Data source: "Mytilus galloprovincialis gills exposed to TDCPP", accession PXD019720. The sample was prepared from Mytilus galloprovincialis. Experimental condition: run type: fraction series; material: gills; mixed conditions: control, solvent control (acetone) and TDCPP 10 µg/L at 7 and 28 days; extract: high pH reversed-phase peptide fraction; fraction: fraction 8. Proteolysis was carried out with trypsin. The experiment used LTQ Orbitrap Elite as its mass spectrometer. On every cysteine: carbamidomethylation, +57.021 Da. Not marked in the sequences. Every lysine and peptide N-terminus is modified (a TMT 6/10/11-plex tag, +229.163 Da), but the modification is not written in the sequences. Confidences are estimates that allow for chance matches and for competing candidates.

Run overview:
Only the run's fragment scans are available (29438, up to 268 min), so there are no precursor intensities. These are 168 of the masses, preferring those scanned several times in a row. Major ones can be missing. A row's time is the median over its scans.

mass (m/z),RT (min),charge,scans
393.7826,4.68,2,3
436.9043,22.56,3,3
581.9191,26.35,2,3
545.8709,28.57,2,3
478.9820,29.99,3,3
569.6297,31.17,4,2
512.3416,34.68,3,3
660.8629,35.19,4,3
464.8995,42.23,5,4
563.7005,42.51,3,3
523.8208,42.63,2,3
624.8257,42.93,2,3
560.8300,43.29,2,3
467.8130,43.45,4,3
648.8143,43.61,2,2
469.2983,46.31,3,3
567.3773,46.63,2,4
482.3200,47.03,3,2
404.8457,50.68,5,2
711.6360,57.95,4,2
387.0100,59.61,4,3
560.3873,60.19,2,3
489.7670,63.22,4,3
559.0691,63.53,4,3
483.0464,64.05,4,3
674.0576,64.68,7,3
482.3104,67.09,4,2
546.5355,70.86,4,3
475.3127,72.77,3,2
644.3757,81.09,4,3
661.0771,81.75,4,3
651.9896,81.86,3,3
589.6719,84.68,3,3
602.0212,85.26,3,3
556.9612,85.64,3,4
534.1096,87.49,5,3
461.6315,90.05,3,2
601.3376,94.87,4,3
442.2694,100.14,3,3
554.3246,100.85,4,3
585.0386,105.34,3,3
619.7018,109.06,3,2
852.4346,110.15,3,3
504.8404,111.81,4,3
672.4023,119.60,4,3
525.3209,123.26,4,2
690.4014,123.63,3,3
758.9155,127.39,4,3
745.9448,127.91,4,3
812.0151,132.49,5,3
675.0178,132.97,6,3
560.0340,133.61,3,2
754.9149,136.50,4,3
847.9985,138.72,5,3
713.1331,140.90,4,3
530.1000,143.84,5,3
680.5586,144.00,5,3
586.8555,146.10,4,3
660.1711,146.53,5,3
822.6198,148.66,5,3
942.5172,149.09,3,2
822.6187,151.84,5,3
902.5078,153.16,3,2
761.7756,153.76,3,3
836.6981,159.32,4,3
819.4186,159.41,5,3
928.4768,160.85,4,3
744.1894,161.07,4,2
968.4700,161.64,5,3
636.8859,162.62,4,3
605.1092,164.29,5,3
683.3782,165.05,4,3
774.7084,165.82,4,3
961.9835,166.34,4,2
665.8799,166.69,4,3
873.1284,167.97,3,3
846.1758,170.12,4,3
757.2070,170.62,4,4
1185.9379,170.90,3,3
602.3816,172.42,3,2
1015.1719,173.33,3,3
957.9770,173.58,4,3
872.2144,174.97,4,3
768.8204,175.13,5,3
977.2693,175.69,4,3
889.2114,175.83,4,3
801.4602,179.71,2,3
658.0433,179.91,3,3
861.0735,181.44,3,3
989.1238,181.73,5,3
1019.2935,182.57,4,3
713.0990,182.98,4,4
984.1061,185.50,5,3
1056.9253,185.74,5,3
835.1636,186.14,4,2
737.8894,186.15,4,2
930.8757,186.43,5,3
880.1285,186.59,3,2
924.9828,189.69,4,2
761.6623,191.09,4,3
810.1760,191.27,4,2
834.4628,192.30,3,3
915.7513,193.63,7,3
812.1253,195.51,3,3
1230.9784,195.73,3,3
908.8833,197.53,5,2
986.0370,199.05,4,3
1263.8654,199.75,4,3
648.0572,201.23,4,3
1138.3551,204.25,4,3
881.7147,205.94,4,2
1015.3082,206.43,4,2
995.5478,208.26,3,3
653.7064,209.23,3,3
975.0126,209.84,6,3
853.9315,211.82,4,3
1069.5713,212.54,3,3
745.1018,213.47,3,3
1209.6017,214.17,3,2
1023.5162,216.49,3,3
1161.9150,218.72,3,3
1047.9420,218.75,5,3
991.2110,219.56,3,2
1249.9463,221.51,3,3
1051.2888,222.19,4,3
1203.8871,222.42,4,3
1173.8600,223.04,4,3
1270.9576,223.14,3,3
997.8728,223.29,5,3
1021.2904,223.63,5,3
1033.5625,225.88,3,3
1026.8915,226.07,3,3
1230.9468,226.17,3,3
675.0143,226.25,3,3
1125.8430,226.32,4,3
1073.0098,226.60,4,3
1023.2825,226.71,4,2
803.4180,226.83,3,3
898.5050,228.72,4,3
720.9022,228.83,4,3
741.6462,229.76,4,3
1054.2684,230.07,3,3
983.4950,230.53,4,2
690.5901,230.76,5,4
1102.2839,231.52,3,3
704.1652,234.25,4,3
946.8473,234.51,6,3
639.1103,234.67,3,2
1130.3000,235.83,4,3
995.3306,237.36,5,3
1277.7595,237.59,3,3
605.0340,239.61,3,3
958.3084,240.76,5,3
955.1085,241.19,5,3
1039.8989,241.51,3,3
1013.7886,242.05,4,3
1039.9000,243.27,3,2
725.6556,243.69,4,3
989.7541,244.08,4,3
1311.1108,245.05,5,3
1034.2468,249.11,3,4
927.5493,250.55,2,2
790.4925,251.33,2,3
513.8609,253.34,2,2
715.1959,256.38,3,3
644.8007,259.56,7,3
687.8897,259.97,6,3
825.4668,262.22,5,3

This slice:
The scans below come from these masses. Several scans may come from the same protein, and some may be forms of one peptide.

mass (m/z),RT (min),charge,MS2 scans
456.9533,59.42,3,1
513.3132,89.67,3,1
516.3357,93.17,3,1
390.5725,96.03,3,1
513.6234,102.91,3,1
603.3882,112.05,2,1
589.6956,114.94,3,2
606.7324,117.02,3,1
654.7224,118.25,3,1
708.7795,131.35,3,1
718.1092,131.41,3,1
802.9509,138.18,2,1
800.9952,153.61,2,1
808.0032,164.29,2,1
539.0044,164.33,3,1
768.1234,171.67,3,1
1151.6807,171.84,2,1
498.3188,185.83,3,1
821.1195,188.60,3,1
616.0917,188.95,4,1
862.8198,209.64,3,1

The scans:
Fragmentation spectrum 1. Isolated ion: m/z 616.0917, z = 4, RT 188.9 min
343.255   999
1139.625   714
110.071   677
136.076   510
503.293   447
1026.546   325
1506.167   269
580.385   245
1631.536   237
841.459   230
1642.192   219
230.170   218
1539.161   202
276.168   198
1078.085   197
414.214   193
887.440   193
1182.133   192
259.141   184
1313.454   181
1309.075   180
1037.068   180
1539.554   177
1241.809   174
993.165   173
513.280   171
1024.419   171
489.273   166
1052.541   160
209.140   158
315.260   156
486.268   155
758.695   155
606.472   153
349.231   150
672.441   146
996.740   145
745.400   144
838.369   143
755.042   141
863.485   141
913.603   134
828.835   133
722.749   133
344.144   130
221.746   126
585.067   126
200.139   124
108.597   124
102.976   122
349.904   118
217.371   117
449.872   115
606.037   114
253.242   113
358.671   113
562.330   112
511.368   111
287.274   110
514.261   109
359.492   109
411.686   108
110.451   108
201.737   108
Ions assigned: 276.168 y2 +TR, 503.293 y4 +NI, 343.255 b1 +I, 863.485 b5, 1026.546 b6 +Y, 1139.625 b7 +L, 1037.068 b15++, 259.141 y2-NH3, 486.268 y4-NH3, 841.459 y7-NH3, 315.260 a1, 414.214 int YLH, 513.280 int YLHV, 110.071 immonium H, 136.076 immonium Y, 230.170 whole tag
Sequences that fit:
* IPPYYYLHVLDQNLNITR (prob. 90%)

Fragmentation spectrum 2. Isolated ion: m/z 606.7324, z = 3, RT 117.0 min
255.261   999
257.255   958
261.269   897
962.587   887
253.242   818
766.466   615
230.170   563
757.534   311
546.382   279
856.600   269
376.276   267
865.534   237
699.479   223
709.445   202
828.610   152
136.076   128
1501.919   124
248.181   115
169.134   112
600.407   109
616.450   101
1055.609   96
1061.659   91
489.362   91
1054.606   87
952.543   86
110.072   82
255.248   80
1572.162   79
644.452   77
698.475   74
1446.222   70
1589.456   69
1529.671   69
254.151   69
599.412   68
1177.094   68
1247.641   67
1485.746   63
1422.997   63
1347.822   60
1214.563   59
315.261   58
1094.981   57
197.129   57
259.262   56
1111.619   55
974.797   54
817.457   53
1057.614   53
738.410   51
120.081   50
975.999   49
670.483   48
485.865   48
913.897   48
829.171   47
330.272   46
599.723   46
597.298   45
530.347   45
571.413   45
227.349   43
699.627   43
Ions assigned: 376.276 y1 +K, 489.362 y2 +I, 546.382 y3 +G, 709.445 y4 +Y, 766.466 y5 +G, 865.534 y6 +V, 962.587 y7 +P, 1061.659 y8 +V, 644.452 b2 +GK, 757.534 b3 +L, 856.600 b4 +V, 616.450 a2, 828.610 a4, 254.151 int PVG, 136.076 immonium Y, 230.170 whole tag
Sequences that fit:
* GKLVPVGYGIK (prob. 99%)

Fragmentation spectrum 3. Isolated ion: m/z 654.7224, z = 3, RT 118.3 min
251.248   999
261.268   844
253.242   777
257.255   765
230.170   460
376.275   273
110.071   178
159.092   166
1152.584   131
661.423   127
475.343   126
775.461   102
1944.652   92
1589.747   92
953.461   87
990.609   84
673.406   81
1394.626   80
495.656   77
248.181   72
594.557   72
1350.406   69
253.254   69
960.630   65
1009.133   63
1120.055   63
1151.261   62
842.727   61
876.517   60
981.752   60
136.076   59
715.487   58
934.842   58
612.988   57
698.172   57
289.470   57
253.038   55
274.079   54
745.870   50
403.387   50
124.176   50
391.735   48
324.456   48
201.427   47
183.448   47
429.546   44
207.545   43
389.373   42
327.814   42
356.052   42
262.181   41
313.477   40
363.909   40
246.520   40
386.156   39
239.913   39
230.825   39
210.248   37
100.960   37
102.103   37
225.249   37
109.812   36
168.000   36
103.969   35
Ions assigned: 376.275 y1 +K, 475.343 y2 +V, 661.423 y3 +W, 775.461 y4 +N, 876.517 y5 +T, 715.487 b2 +KQ, 159.092 immonium W, 230.170 whole tag
Sequences that fit:
* KQANWTNWVK (prob. 90%)

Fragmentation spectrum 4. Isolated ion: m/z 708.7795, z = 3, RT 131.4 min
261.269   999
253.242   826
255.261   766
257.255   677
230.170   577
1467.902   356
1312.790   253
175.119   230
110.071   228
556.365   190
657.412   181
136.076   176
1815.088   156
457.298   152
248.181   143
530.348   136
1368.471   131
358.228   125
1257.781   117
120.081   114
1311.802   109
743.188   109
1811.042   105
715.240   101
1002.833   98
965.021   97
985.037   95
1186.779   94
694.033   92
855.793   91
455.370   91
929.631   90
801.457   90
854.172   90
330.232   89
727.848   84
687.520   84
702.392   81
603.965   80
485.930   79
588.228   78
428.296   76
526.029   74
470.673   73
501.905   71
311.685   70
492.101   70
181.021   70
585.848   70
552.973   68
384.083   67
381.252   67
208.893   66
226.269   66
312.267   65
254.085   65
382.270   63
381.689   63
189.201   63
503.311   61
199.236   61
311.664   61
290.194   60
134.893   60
Ions assigned: 175.119 y1 +R, 702.392 y7, 801.457 y8 +V, 1257.781 y10 +KV, 358.228 b1 +Q, 457.298 b2 +V, 556.365 b3 +V, 657.412 b4 +T, 330.232 a1, 230.170 whole tag
Sequences that fit:
* QVVTPLKVVAANSALR (prob. 99%)

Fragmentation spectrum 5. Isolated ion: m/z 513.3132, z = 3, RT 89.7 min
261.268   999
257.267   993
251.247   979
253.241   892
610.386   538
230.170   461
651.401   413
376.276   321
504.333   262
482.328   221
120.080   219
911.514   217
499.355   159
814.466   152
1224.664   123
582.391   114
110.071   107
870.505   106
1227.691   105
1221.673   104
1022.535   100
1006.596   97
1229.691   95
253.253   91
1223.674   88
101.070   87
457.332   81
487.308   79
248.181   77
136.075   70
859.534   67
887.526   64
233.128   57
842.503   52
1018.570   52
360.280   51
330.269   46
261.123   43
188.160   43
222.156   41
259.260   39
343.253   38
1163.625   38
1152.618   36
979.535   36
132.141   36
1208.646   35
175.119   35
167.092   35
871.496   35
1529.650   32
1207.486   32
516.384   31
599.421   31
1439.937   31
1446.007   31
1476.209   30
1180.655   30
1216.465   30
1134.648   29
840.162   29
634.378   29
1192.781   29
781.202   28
Ions assigned: 376.276 y1 +K, 504.333 y2 +Q, 651.401 y3 +F, 814.466 y4 +Y, 911.514 y5 +P, 343.253 b1 +L, 499.355 b2 +R, 887.526 b5 +QPY, 487.308 y2-NH3, 634.378 y3-NH3, 482.328 b2-NH3, 610.386 b3-NH3, 870.505 b5-NH3, 599.421 a3, 859.534 a5, 101.070 immonium Q, 120.080 immonium F, 136.075 immonium Y, 230.170 whole tag
Sequences that fit:
* LRQPYFQK (prob. 99%)

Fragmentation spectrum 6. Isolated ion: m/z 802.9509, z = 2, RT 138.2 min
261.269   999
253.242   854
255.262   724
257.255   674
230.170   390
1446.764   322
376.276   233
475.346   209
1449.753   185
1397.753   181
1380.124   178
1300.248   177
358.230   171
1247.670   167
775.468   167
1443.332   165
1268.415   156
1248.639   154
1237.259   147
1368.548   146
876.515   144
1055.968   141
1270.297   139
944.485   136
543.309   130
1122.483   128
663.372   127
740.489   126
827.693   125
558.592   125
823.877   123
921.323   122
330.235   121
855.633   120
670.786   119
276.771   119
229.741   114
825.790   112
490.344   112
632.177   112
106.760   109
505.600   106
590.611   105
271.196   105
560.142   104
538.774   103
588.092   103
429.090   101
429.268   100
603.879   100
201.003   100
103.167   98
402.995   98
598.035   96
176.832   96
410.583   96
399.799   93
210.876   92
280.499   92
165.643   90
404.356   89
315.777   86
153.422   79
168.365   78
Against scan 3, the neutral mass is about 357.26 Da lighter. Recurring here: scan 3's y1, y2, y4 and y5. Shifted by that mass: scan 3's b2 to 358.230 (b1 here).
Ions assigned: 376.276 y1 +K, 475.346 y2 +V, 775.468 y4 +NW, 876.515 y5 +T, 1247.670 y8 +ANW, 358.230 b1 +Q, 429.268 b2 +A, 543.309 b3 +N, 944.485 b6 +WTN, 330.235 a1, 230.170 whole tag
Sequences that fit:
* QANWTNWVK (prob. 90%)

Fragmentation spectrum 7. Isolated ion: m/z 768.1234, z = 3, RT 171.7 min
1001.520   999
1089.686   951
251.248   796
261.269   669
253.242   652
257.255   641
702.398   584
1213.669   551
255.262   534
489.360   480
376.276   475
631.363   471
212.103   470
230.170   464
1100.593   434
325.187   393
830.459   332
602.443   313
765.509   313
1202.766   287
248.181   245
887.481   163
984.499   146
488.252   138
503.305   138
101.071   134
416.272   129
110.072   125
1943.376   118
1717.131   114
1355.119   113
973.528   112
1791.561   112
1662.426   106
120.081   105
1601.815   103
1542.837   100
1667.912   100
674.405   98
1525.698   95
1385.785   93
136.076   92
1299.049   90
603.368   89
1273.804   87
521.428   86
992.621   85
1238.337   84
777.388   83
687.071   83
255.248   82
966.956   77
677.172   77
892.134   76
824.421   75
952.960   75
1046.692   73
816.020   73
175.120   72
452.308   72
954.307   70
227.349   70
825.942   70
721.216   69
Ions assigned: 376.276 y1 +K, 489.360 y2 +I, 602.443 y3 +L, 765.509 y4 +Y, 1089.686 y7 +PNL, 1202.766 y8 +L, 416.272 b2 +SV, 503.305 b3 +S, 631.363 b4 +Q, 702.398 b5 +A, 830.459 b6 +Q, 887.481 b7 +G, 1001.520 b8 +N, 1100.593 b9 +V, 1213.669 b10 +L, 984.499 b8-NH3, 603.368 a4, 674.405 a5, 973.528 a8, 212.103 int PN, 325.187 int LPN, 488.252 int PNLY, 101.071 immonium Q, 136.076 immonium Y, 230.170 whole tag
Sequences that fit:
* SVSQAQGNVLPNLYLIK (prob. 99%)

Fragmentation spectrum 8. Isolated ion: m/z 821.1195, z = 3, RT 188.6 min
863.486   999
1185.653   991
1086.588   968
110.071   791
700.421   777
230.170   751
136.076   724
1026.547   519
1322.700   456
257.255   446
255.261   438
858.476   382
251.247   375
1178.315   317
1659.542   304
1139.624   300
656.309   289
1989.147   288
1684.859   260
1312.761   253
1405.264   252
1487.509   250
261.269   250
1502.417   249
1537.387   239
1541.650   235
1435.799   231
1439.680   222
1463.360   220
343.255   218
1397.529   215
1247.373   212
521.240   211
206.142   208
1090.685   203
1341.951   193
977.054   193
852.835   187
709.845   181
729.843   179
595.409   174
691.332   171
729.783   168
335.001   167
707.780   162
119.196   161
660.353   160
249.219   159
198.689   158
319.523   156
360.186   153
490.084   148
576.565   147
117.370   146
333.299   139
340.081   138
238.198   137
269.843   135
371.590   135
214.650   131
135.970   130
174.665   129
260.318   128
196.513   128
Same neutral mass as scan 1, in a different charge state and at about the same time. The peaks in common include that scan's b1, b5, b6 and b7.
Ions assigned: 858.476 y7, 1086.588 y9 +LD, 1185.653 y10 +V, 1322.700 y11 +H, 1435.799 y12 +L, 343.255 b1 +I, 700.421 b4 +PPY, 863.486 b5 +Y, 1026.547 b6 +Y, 1139.624 b7 +L, 521.240 int PPYY, 110.071 immonium H, 136.076 immonium Y, 230.170 whole tag
Sequences that fit:
* IPPYYYLHVLDQNLNITR (prob. 90%)

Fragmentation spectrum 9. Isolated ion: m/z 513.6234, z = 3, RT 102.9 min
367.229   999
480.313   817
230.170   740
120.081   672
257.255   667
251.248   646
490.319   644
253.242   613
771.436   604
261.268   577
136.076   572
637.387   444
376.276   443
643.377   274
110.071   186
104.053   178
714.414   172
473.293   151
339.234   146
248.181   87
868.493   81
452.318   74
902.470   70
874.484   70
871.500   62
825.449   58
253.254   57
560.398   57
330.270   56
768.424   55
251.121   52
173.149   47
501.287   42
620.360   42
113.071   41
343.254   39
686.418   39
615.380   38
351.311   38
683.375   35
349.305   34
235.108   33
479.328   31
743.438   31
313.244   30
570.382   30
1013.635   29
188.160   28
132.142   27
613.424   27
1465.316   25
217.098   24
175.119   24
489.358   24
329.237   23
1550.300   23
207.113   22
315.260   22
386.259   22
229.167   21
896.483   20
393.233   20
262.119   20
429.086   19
Ions assigned: 376.276 y1 +K, 490.319 y2 +N, 637.387 y3 +F, 768.424 y4 +M, 825.449 y5 +G, 896.483 y6 +A, 367.229 b1 +H, 480.313 b2 +I, 643.377 b3 +Y, 714.414 b4 +A, 771.436 b5 +G, 902.470 b6 +M, 473.293 y2-NH3, 620.360 y3-NH3, 339.234 a1, 452.318 a2, 615.380 a3, 686.418 a4, 743.438 a5, 874.484 a6, 207.113 int YA-CO, 235.108 int YA, 262.119 int FN, 104.053 immonium M, 110.071 immonium H, 120.081 immonium F, 136.076 immonium Y, 230.170 whole tag
Sequences that fit:
* HIYAGMFNK (prob. 99%)

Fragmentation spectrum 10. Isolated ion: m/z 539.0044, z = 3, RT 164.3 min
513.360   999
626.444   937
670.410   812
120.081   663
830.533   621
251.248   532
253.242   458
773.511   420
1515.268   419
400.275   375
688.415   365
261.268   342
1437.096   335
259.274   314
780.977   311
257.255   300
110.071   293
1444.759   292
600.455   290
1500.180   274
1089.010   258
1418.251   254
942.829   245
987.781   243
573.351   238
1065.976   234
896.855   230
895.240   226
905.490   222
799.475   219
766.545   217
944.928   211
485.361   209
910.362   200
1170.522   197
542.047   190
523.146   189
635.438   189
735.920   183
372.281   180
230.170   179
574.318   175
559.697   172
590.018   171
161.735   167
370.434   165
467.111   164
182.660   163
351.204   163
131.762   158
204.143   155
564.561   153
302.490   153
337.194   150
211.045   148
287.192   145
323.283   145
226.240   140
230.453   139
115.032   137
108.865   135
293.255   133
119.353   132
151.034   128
Ions assigned: 688.415 y5, 287.192 b1 +G, 400.275 b2 +L, 513.360 b3 +L, 626.444 b4 +L, 773.511 b5 +F, 830.533 b6 +G, 573.351 y4-H2O, 670.410 y5-H2O, 372.281 a2, 485.361 a3, 120.081 immonium F, 230.170 whole tag
Sequences that fit:
* GLLLFGPPGTGK (prob. 99%)

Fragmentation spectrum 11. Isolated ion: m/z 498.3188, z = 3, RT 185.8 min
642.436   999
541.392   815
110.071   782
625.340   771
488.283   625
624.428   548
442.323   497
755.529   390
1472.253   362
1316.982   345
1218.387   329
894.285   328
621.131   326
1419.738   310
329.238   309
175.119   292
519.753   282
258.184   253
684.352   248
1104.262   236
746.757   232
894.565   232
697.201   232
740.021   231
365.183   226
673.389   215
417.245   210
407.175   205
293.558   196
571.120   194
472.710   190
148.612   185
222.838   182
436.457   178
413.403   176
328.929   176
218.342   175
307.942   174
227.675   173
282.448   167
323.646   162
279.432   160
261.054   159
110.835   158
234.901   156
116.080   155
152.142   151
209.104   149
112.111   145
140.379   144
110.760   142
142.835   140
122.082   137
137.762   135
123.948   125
Ions assigned: 175.119 y1 +R, 417.245 y3 +LE, 488.283 y4 +A, 625.340 y5 +H, 329.238 b1 +V, 442.323 b2 +L, 541.392 b3 +V, 642.436 b4 +T, 755.529 b5 +L, 624.428 b4-H2O, 209.104 int HA, 110.071 immonium H
Sequences that fit:
* VLVTLIHALER (prob. 99%)

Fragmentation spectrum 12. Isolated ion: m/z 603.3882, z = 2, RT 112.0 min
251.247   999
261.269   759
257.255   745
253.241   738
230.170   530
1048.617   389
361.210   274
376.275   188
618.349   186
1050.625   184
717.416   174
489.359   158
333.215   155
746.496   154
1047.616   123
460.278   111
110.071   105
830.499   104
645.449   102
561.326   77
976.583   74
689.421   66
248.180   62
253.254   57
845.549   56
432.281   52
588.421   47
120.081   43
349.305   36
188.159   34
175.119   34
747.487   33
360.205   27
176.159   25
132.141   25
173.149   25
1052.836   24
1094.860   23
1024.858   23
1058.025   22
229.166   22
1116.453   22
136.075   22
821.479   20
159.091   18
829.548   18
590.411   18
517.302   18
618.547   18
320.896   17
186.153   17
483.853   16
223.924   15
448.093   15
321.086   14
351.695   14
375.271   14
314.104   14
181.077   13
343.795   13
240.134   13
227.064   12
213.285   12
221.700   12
Ions assigned: 376.275 y1 +K, 489.359 y2 +L, 645.449 y4 +GV, 746.496 y5 +T, 361.210 b1 +M, 460.278 b2 +V, 561.326 b3 +T, 618.349 b4 +G, 717.416 b5 +V, 830.499 b6 +L, 333.215 a1, 432.281 a2, 689.421 a5, 230.170 whole tag
Sequences that fit:
* MVTGVLK (prob. 98%)

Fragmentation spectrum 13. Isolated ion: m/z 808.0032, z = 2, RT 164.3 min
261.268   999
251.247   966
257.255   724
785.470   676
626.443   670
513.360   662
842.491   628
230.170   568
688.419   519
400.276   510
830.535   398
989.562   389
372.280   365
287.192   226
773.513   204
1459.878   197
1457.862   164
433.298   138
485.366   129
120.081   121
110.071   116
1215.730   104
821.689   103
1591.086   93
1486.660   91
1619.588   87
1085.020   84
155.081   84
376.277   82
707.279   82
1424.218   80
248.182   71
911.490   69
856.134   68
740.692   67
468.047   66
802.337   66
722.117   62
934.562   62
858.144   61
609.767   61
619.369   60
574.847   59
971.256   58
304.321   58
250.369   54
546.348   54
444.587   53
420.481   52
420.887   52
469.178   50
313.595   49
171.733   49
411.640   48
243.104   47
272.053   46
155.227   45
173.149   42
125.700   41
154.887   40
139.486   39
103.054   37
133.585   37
Same neutral mass as scan 10, in a different charge state and at about the same time. Shared peaks include that scan's b1, b2, b3, b4, b5, b6 and y5.
Ions assigned: 376.277 y1 +K, 433.298 y2 +G, 688.419 y5 +PGT, 785.470 y6 +P, 842.491 y7 +G, 989.562 y8 +F, 1215.730 y10 +LL, 287.192 b1 +G, 400.276 b2 +L, 513.360 b3 +L, 626.443 b4 +L, 773.513 b5 +F, 830.535 b6 +G, 372.280 a2, 485.366 a3, 155.081 int GP, 120.081 immonium F, 230.170 whole tag
Sequences that fit:
* GLLLFGPPGTGK (prob. 99%)

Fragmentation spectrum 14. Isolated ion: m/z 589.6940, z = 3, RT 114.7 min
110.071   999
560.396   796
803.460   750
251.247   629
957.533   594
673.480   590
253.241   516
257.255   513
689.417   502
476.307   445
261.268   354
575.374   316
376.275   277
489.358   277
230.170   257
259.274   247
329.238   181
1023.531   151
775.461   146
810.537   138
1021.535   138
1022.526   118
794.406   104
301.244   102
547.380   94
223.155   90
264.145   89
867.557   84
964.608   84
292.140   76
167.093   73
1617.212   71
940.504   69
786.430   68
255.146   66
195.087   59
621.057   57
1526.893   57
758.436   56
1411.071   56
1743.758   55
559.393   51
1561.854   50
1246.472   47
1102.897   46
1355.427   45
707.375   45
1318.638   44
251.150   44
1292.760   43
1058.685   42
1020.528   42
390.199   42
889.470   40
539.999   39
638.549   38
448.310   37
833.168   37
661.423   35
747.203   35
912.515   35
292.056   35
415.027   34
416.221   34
Ions assigned: 376.275 y1 +K, 489.358 y2 +I, 560.396 y3 +A, 673.480 y4 +L, 810.537 y5 +H, 867.557 y6 +G, 964.608 y7 +P, 329.238 b1 +V, 476.307 b2 +F, 575.374 b3 +V, 689.417 b4 +N, 803.460 b5 +N, 957.533 b7 +PG, 786.430 b5-NH3, 940.504 b7-NH3, 301.244 a1, 448.310 a2, 547.380 a3, 661.423 a4, 775.461 a5, 167.093 int GH-CO, 195.087 int GH, 223.155 int HL-CO, 251.150 int HL, 292.140 int PGH, 110.071 immonium H, 230.170 whole tag
Sequences that fit:
* VFVNNPGHLAIK (prob. 99%)

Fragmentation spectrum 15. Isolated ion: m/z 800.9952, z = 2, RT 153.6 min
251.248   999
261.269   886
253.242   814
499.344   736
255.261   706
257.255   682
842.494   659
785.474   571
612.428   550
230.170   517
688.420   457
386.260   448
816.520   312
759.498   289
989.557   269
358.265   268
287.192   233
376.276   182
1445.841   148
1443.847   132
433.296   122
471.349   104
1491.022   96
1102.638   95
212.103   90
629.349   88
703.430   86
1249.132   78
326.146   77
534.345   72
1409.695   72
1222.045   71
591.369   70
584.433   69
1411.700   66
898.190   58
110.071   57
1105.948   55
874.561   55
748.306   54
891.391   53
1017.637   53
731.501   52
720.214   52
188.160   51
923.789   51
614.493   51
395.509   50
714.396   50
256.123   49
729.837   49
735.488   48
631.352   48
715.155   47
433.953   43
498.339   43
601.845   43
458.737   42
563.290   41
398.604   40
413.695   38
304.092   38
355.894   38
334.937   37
Ions assigned: 376.276 y1 +K, 433.296 y2 +G, 534.345 y3 +T, 591.369 y4 +G, 688.420 y5 +P, 785.474 y6 +P, 842.494 y7 +G, 989.557 y8 +F, 1102.638 y9 +L, 287.192 b1 +G, 386.260 b2 +V, 499.344 b3 +L, 612.428 b4 +L, 759.498 b5 +F, 816.520 b6 +G, 358.265 a2, 471.349 a3, 584.433 a4, 731.501 a5, 230.170 whole tag
Sequences that fit:
* GVLLFGPPGTGK (prob. 99%)

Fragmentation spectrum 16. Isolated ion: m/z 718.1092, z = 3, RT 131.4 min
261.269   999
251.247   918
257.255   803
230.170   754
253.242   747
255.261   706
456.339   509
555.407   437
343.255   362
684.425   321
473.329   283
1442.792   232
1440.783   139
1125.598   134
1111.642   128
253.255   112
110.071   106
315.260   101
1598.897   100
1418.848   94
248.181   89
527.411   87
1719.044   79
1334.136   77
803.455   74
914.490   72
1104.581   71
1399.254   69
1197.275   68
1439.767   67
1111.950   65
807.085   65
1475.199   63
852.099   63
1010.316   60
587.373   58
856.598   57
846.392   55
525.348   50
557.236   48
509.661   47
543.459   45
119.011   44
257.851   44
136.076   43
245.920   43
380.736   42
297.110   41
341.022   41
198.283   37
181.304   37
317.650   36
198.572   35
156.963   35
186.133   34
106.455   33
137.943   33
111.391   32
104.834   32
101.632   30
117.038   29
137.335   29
Ions assigned: 473.329 y2 +PK, 587.373 y3 +N, 684.425 y4 +P, 343.255 b1 +L, 456.339 b2 +L, 555.407 b3 +V, 1111.642 b8, 315.260 a1, 527.411 a3, 557.236 int PCALD, 230.170 whole tag
Sequences that fit:
* LLVPCALDKPNPK (prob. 99%)

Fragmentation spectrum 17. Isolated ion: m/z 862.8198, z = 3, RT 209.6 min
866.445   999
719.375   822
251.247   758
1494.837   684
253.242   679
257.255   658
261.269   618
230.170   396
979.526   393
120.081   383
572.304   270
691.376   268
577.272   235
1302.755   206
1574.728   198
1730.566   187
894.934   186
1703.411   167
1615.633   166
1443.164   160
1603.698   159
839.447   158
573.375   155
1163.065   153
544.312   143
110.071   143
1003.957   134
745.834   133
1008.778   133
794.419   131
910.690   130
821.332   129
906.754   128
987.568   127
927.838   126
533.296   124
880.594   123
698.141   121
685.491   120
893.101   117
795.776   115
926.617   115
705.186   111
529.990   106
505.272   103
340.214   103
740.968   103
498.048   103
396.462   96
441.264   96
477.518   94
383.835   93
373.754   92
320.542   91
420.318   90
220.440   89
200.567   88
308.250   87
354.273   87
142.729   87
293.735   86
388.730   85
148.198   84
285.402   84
Ions assigned: 880.594 y3 +FKK, 1494.837 y8, 441.264 b3 +GPG, 572.304 b4 +M, 719.375 b5 +F, 866.445 b6 +F, 979.526 b7 +I, 544.312 a4, 691.376 a5, 120.081 immonium F, 230.170 whole tag
Sequences that fit:
* GPGMFFILPCLDEFKK (prob. 90%)

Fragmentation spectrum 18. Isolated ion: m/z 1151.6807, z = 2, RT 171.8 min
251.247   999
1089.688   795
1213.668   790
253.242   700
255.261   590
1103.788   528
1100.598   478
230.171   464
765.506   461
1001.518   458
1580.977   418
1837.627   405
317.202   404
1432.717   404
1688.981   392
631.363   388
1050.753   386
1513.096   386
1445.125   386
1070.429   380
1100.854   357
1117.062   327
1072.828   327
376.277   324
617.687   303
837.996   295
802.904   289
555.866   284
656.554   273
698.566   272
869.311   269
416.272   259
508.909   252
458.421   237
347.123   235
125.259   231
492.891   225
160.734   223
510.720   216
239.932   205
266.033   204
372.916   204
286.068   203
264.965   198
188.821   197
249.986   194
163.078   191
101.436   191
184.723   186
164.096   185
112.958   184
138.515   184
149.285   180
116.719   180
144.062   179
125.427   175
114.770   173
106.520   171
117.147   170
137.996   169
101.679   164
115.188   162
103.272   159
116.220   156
Same neutral mass as scan 7, at another charge and at about the same time. Recurring here: that scan's b2, b4, b8, b9, b10, y1, y4 and y7.
Ions assigned: 376.277 y1 +K, 765.506 y4 +YLI, 1089.688 y7 +PNL, 317.202 b1 +S, 416.272 b2 +V, 631.363 b4 +SQ, 1001.518 b8, 1100.598 b9 +V, 1213.668 b10 +L, 230.171 whole tag
Sequences that fit:
* SVSQAQGNVLPNLYLIK (prob. 99%)

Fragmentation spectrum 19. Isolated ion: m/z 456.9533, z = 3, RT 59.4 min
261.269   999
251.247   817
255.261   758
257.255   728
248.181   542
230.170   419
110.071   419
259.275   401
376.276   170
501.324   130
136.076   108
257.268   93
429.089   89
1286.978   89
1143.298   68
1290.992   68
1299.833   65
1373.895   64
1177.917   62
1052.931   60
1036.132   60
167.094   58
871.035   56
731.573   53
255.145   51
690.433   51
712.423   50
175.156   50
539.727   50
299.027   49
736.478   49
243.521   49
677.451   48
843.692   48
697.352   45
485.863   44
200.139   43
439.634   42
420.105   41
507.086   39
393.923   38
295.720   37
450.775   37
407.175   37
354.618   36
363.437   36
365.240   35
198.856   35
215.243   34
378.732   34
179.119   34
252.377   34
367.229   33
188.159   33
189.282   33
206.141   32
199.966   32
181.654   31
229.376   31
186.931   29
Ions assigned: no ion series assigned
Sequences that fit: unidentified

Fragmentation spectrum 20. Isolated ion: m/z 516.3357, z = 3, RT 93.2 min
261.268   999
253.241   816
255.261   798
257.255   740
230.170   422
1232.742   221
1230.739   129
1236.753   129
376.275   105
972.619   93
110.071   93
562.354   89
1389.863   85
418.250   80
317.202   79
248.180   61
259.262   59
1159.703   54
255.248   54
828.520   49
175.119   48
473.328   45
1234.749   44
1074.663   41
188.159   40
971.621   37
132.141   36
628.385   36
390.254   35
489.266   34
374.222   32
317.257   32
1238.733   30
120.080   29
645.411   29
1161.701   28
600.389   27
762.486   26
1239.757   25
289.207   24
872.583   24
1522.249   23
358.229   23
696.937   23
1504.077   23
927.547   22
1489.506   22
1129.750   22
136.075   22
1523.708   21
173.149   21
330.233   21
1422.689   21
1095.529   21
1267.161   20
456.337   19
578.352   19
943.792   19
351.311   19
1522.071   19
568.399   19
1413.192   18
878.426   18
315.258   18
Ions assigned: 376.275 y1 +K, 562.354 y2 +W, 1129.750 y5 +PIK, 317.202 b1 +S, 418.250 b2 +T, 628.385 b4 +PI, 289.207 a1, 390.254 a2, 600.389 a4, 230.170 whole tag
Sequences that fit:
* STPIKWK (prob. 70%)

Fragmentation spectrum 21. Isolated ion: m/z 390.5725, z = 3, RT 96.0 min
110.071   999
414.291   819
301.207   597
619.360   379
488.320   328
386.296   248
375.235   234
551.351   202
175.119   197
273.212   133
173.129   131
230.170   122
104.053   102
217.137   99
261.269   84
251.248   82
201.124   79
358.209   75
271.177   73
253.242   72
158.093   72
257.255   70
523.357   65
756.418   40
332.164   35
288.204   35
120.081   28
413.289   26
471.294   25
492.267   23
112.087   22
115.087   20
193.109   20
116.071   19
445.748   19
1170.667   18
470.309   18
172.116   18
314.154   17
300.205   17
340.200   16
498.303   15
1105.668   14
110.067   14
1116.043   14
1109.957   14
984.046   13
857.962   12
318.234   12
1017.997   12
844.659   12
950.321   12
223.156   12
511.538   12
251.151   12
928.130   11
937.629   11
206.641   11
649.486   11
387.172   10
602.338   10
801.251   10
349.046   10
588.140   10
Ions assigned: 175.119 y1 +R, 288.204 y2 +L, 375.235 y3 +S, 488.320 y4 +I, 619.360 y5 +M, 756.418 y6 +H, 301.207 b1 +A, 414.291 b2 +L, 551.351 b3 +H, 498.303 b7++, 158.093 y1-NH3, 271.177 y2-NH3, 358.209 y3-NH3, 470.309 y4-H2O, 471.294 y4-NH3, 602.338 y5-NH3, 273.212 a1, 386.296 a2, 523.357 a3, 173.129 int IS-CO, 201.124 int IS, 223.156 int LH-CO, 251.151 int LH, 314.154 int MIS-H2O, 332.164 int MIS, 104.053 immonium M, 110.071 immonium H, 112.087 immonium R-NH3, 230.170 whole tag
Sequences that fit:
* ALHMISLR (prob. 99%)

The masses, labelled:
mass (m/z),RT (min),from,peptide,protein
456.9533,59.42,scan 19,not assigned,-
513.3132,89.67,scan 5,LRQPYFQK,Template-activating factor I (A0A8B6HGW7)
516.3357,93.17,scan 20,STPIKWK (uncertain),"Template-activating factor I (A0A8B6HGW7), if the peptide is right"
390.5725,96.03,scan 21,ALHMISLR,a variant or close relative of Major vault protein (A0A8B6C847)
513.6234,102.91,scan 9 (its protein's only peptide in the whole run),HIYAGMFNK,FK506-binding protein 4/5 (A0A8B6G5C9) (rests on one peptide)
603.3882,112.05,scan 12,MVTGVLK,Uncharacterized protein (A0A8B6EWP1)
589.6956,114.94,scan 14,VFVNNPGHLAIK,THD domain-containing protein (A0A8B6F0P1)
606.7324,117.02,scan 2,GKLVPVGYGIK,Elongation factor 1-beta (A0A8B6H785)
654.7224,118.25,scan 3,KQANWTNWVK,Switch-associated protein 70 (A0A8B6D610)
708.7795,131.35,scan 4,QVVTPLKVVAANSALR,Major vault protein (A0A8B6C847)
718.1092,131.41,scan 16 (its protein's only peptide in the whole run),LLVPCALDKPNPK,SUMO-activating enzyme subunit (A0A8B6ET84) (rests on one peptide)
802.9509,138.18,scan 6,QANWTNWVK,Switch-associated protein 70 (A0A8B6D610)
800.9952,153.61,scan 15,GVLLFGPPGTGK,26S proteasome regulatory subunit 7 (A0A8B6D816)
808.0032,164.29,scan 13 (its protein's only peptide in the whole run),GLLLFGPPGTGK,Fidgetin-like protein 1 (A0A8B6DK09) (rests on one peptide)
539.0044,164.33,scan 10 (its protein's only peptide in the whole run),GLLLFGPPGTGK,Fidgetin-like protein 1 (A0A8B6DK09) (rests on one peptide)
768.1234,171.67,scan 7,SVSQAQGNVLPNLYLIK,THD domain-containing protein (A0A8B6F0P1)
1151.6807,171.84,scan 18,SVSQAQGNVLPNLYLIK,THD domain-containing protein (A0A8B6F0P1)
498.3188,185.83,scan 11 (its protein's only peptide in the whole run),VLVTLIHALER,Acetyl-CoA C-acetyltransferase (A0A8B6F6X0) (rests on one peptide)
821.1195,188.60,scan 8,IPPYYYLHVLDQNLNITR,Major vault protein (A0A8B6C847)
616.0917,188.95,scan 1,IPPYYYLHVLDQNLNITR,Major vault protein (A0A8B6C847)
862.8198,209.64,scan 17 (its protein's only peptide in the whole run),GPGMFFILPCLDEFKK,Erythrocyte band 7 integral membrane protein (A0A8B6CWG3) (rests on one peptide)

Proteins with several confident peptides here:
- Scans 1, 4, 8 and 21: 3 peptides of Major vault protein (MGAL_10B062589, A0A8B6C847) or of its close relatives.
- Scans 3 and 6: 2 peptides of Switch-associated protein 70 (MGAL_10B036835, A0A8B6D610). These scans cover residues 207-216 of its 814 residues.
- Scans 7, 14 and 18: 2 peptides of THD domain-containing protein (MGAL_10B066337, A0A8B6F0P1). These scans cover residues 180-196 and 306-317 of its 336 residues.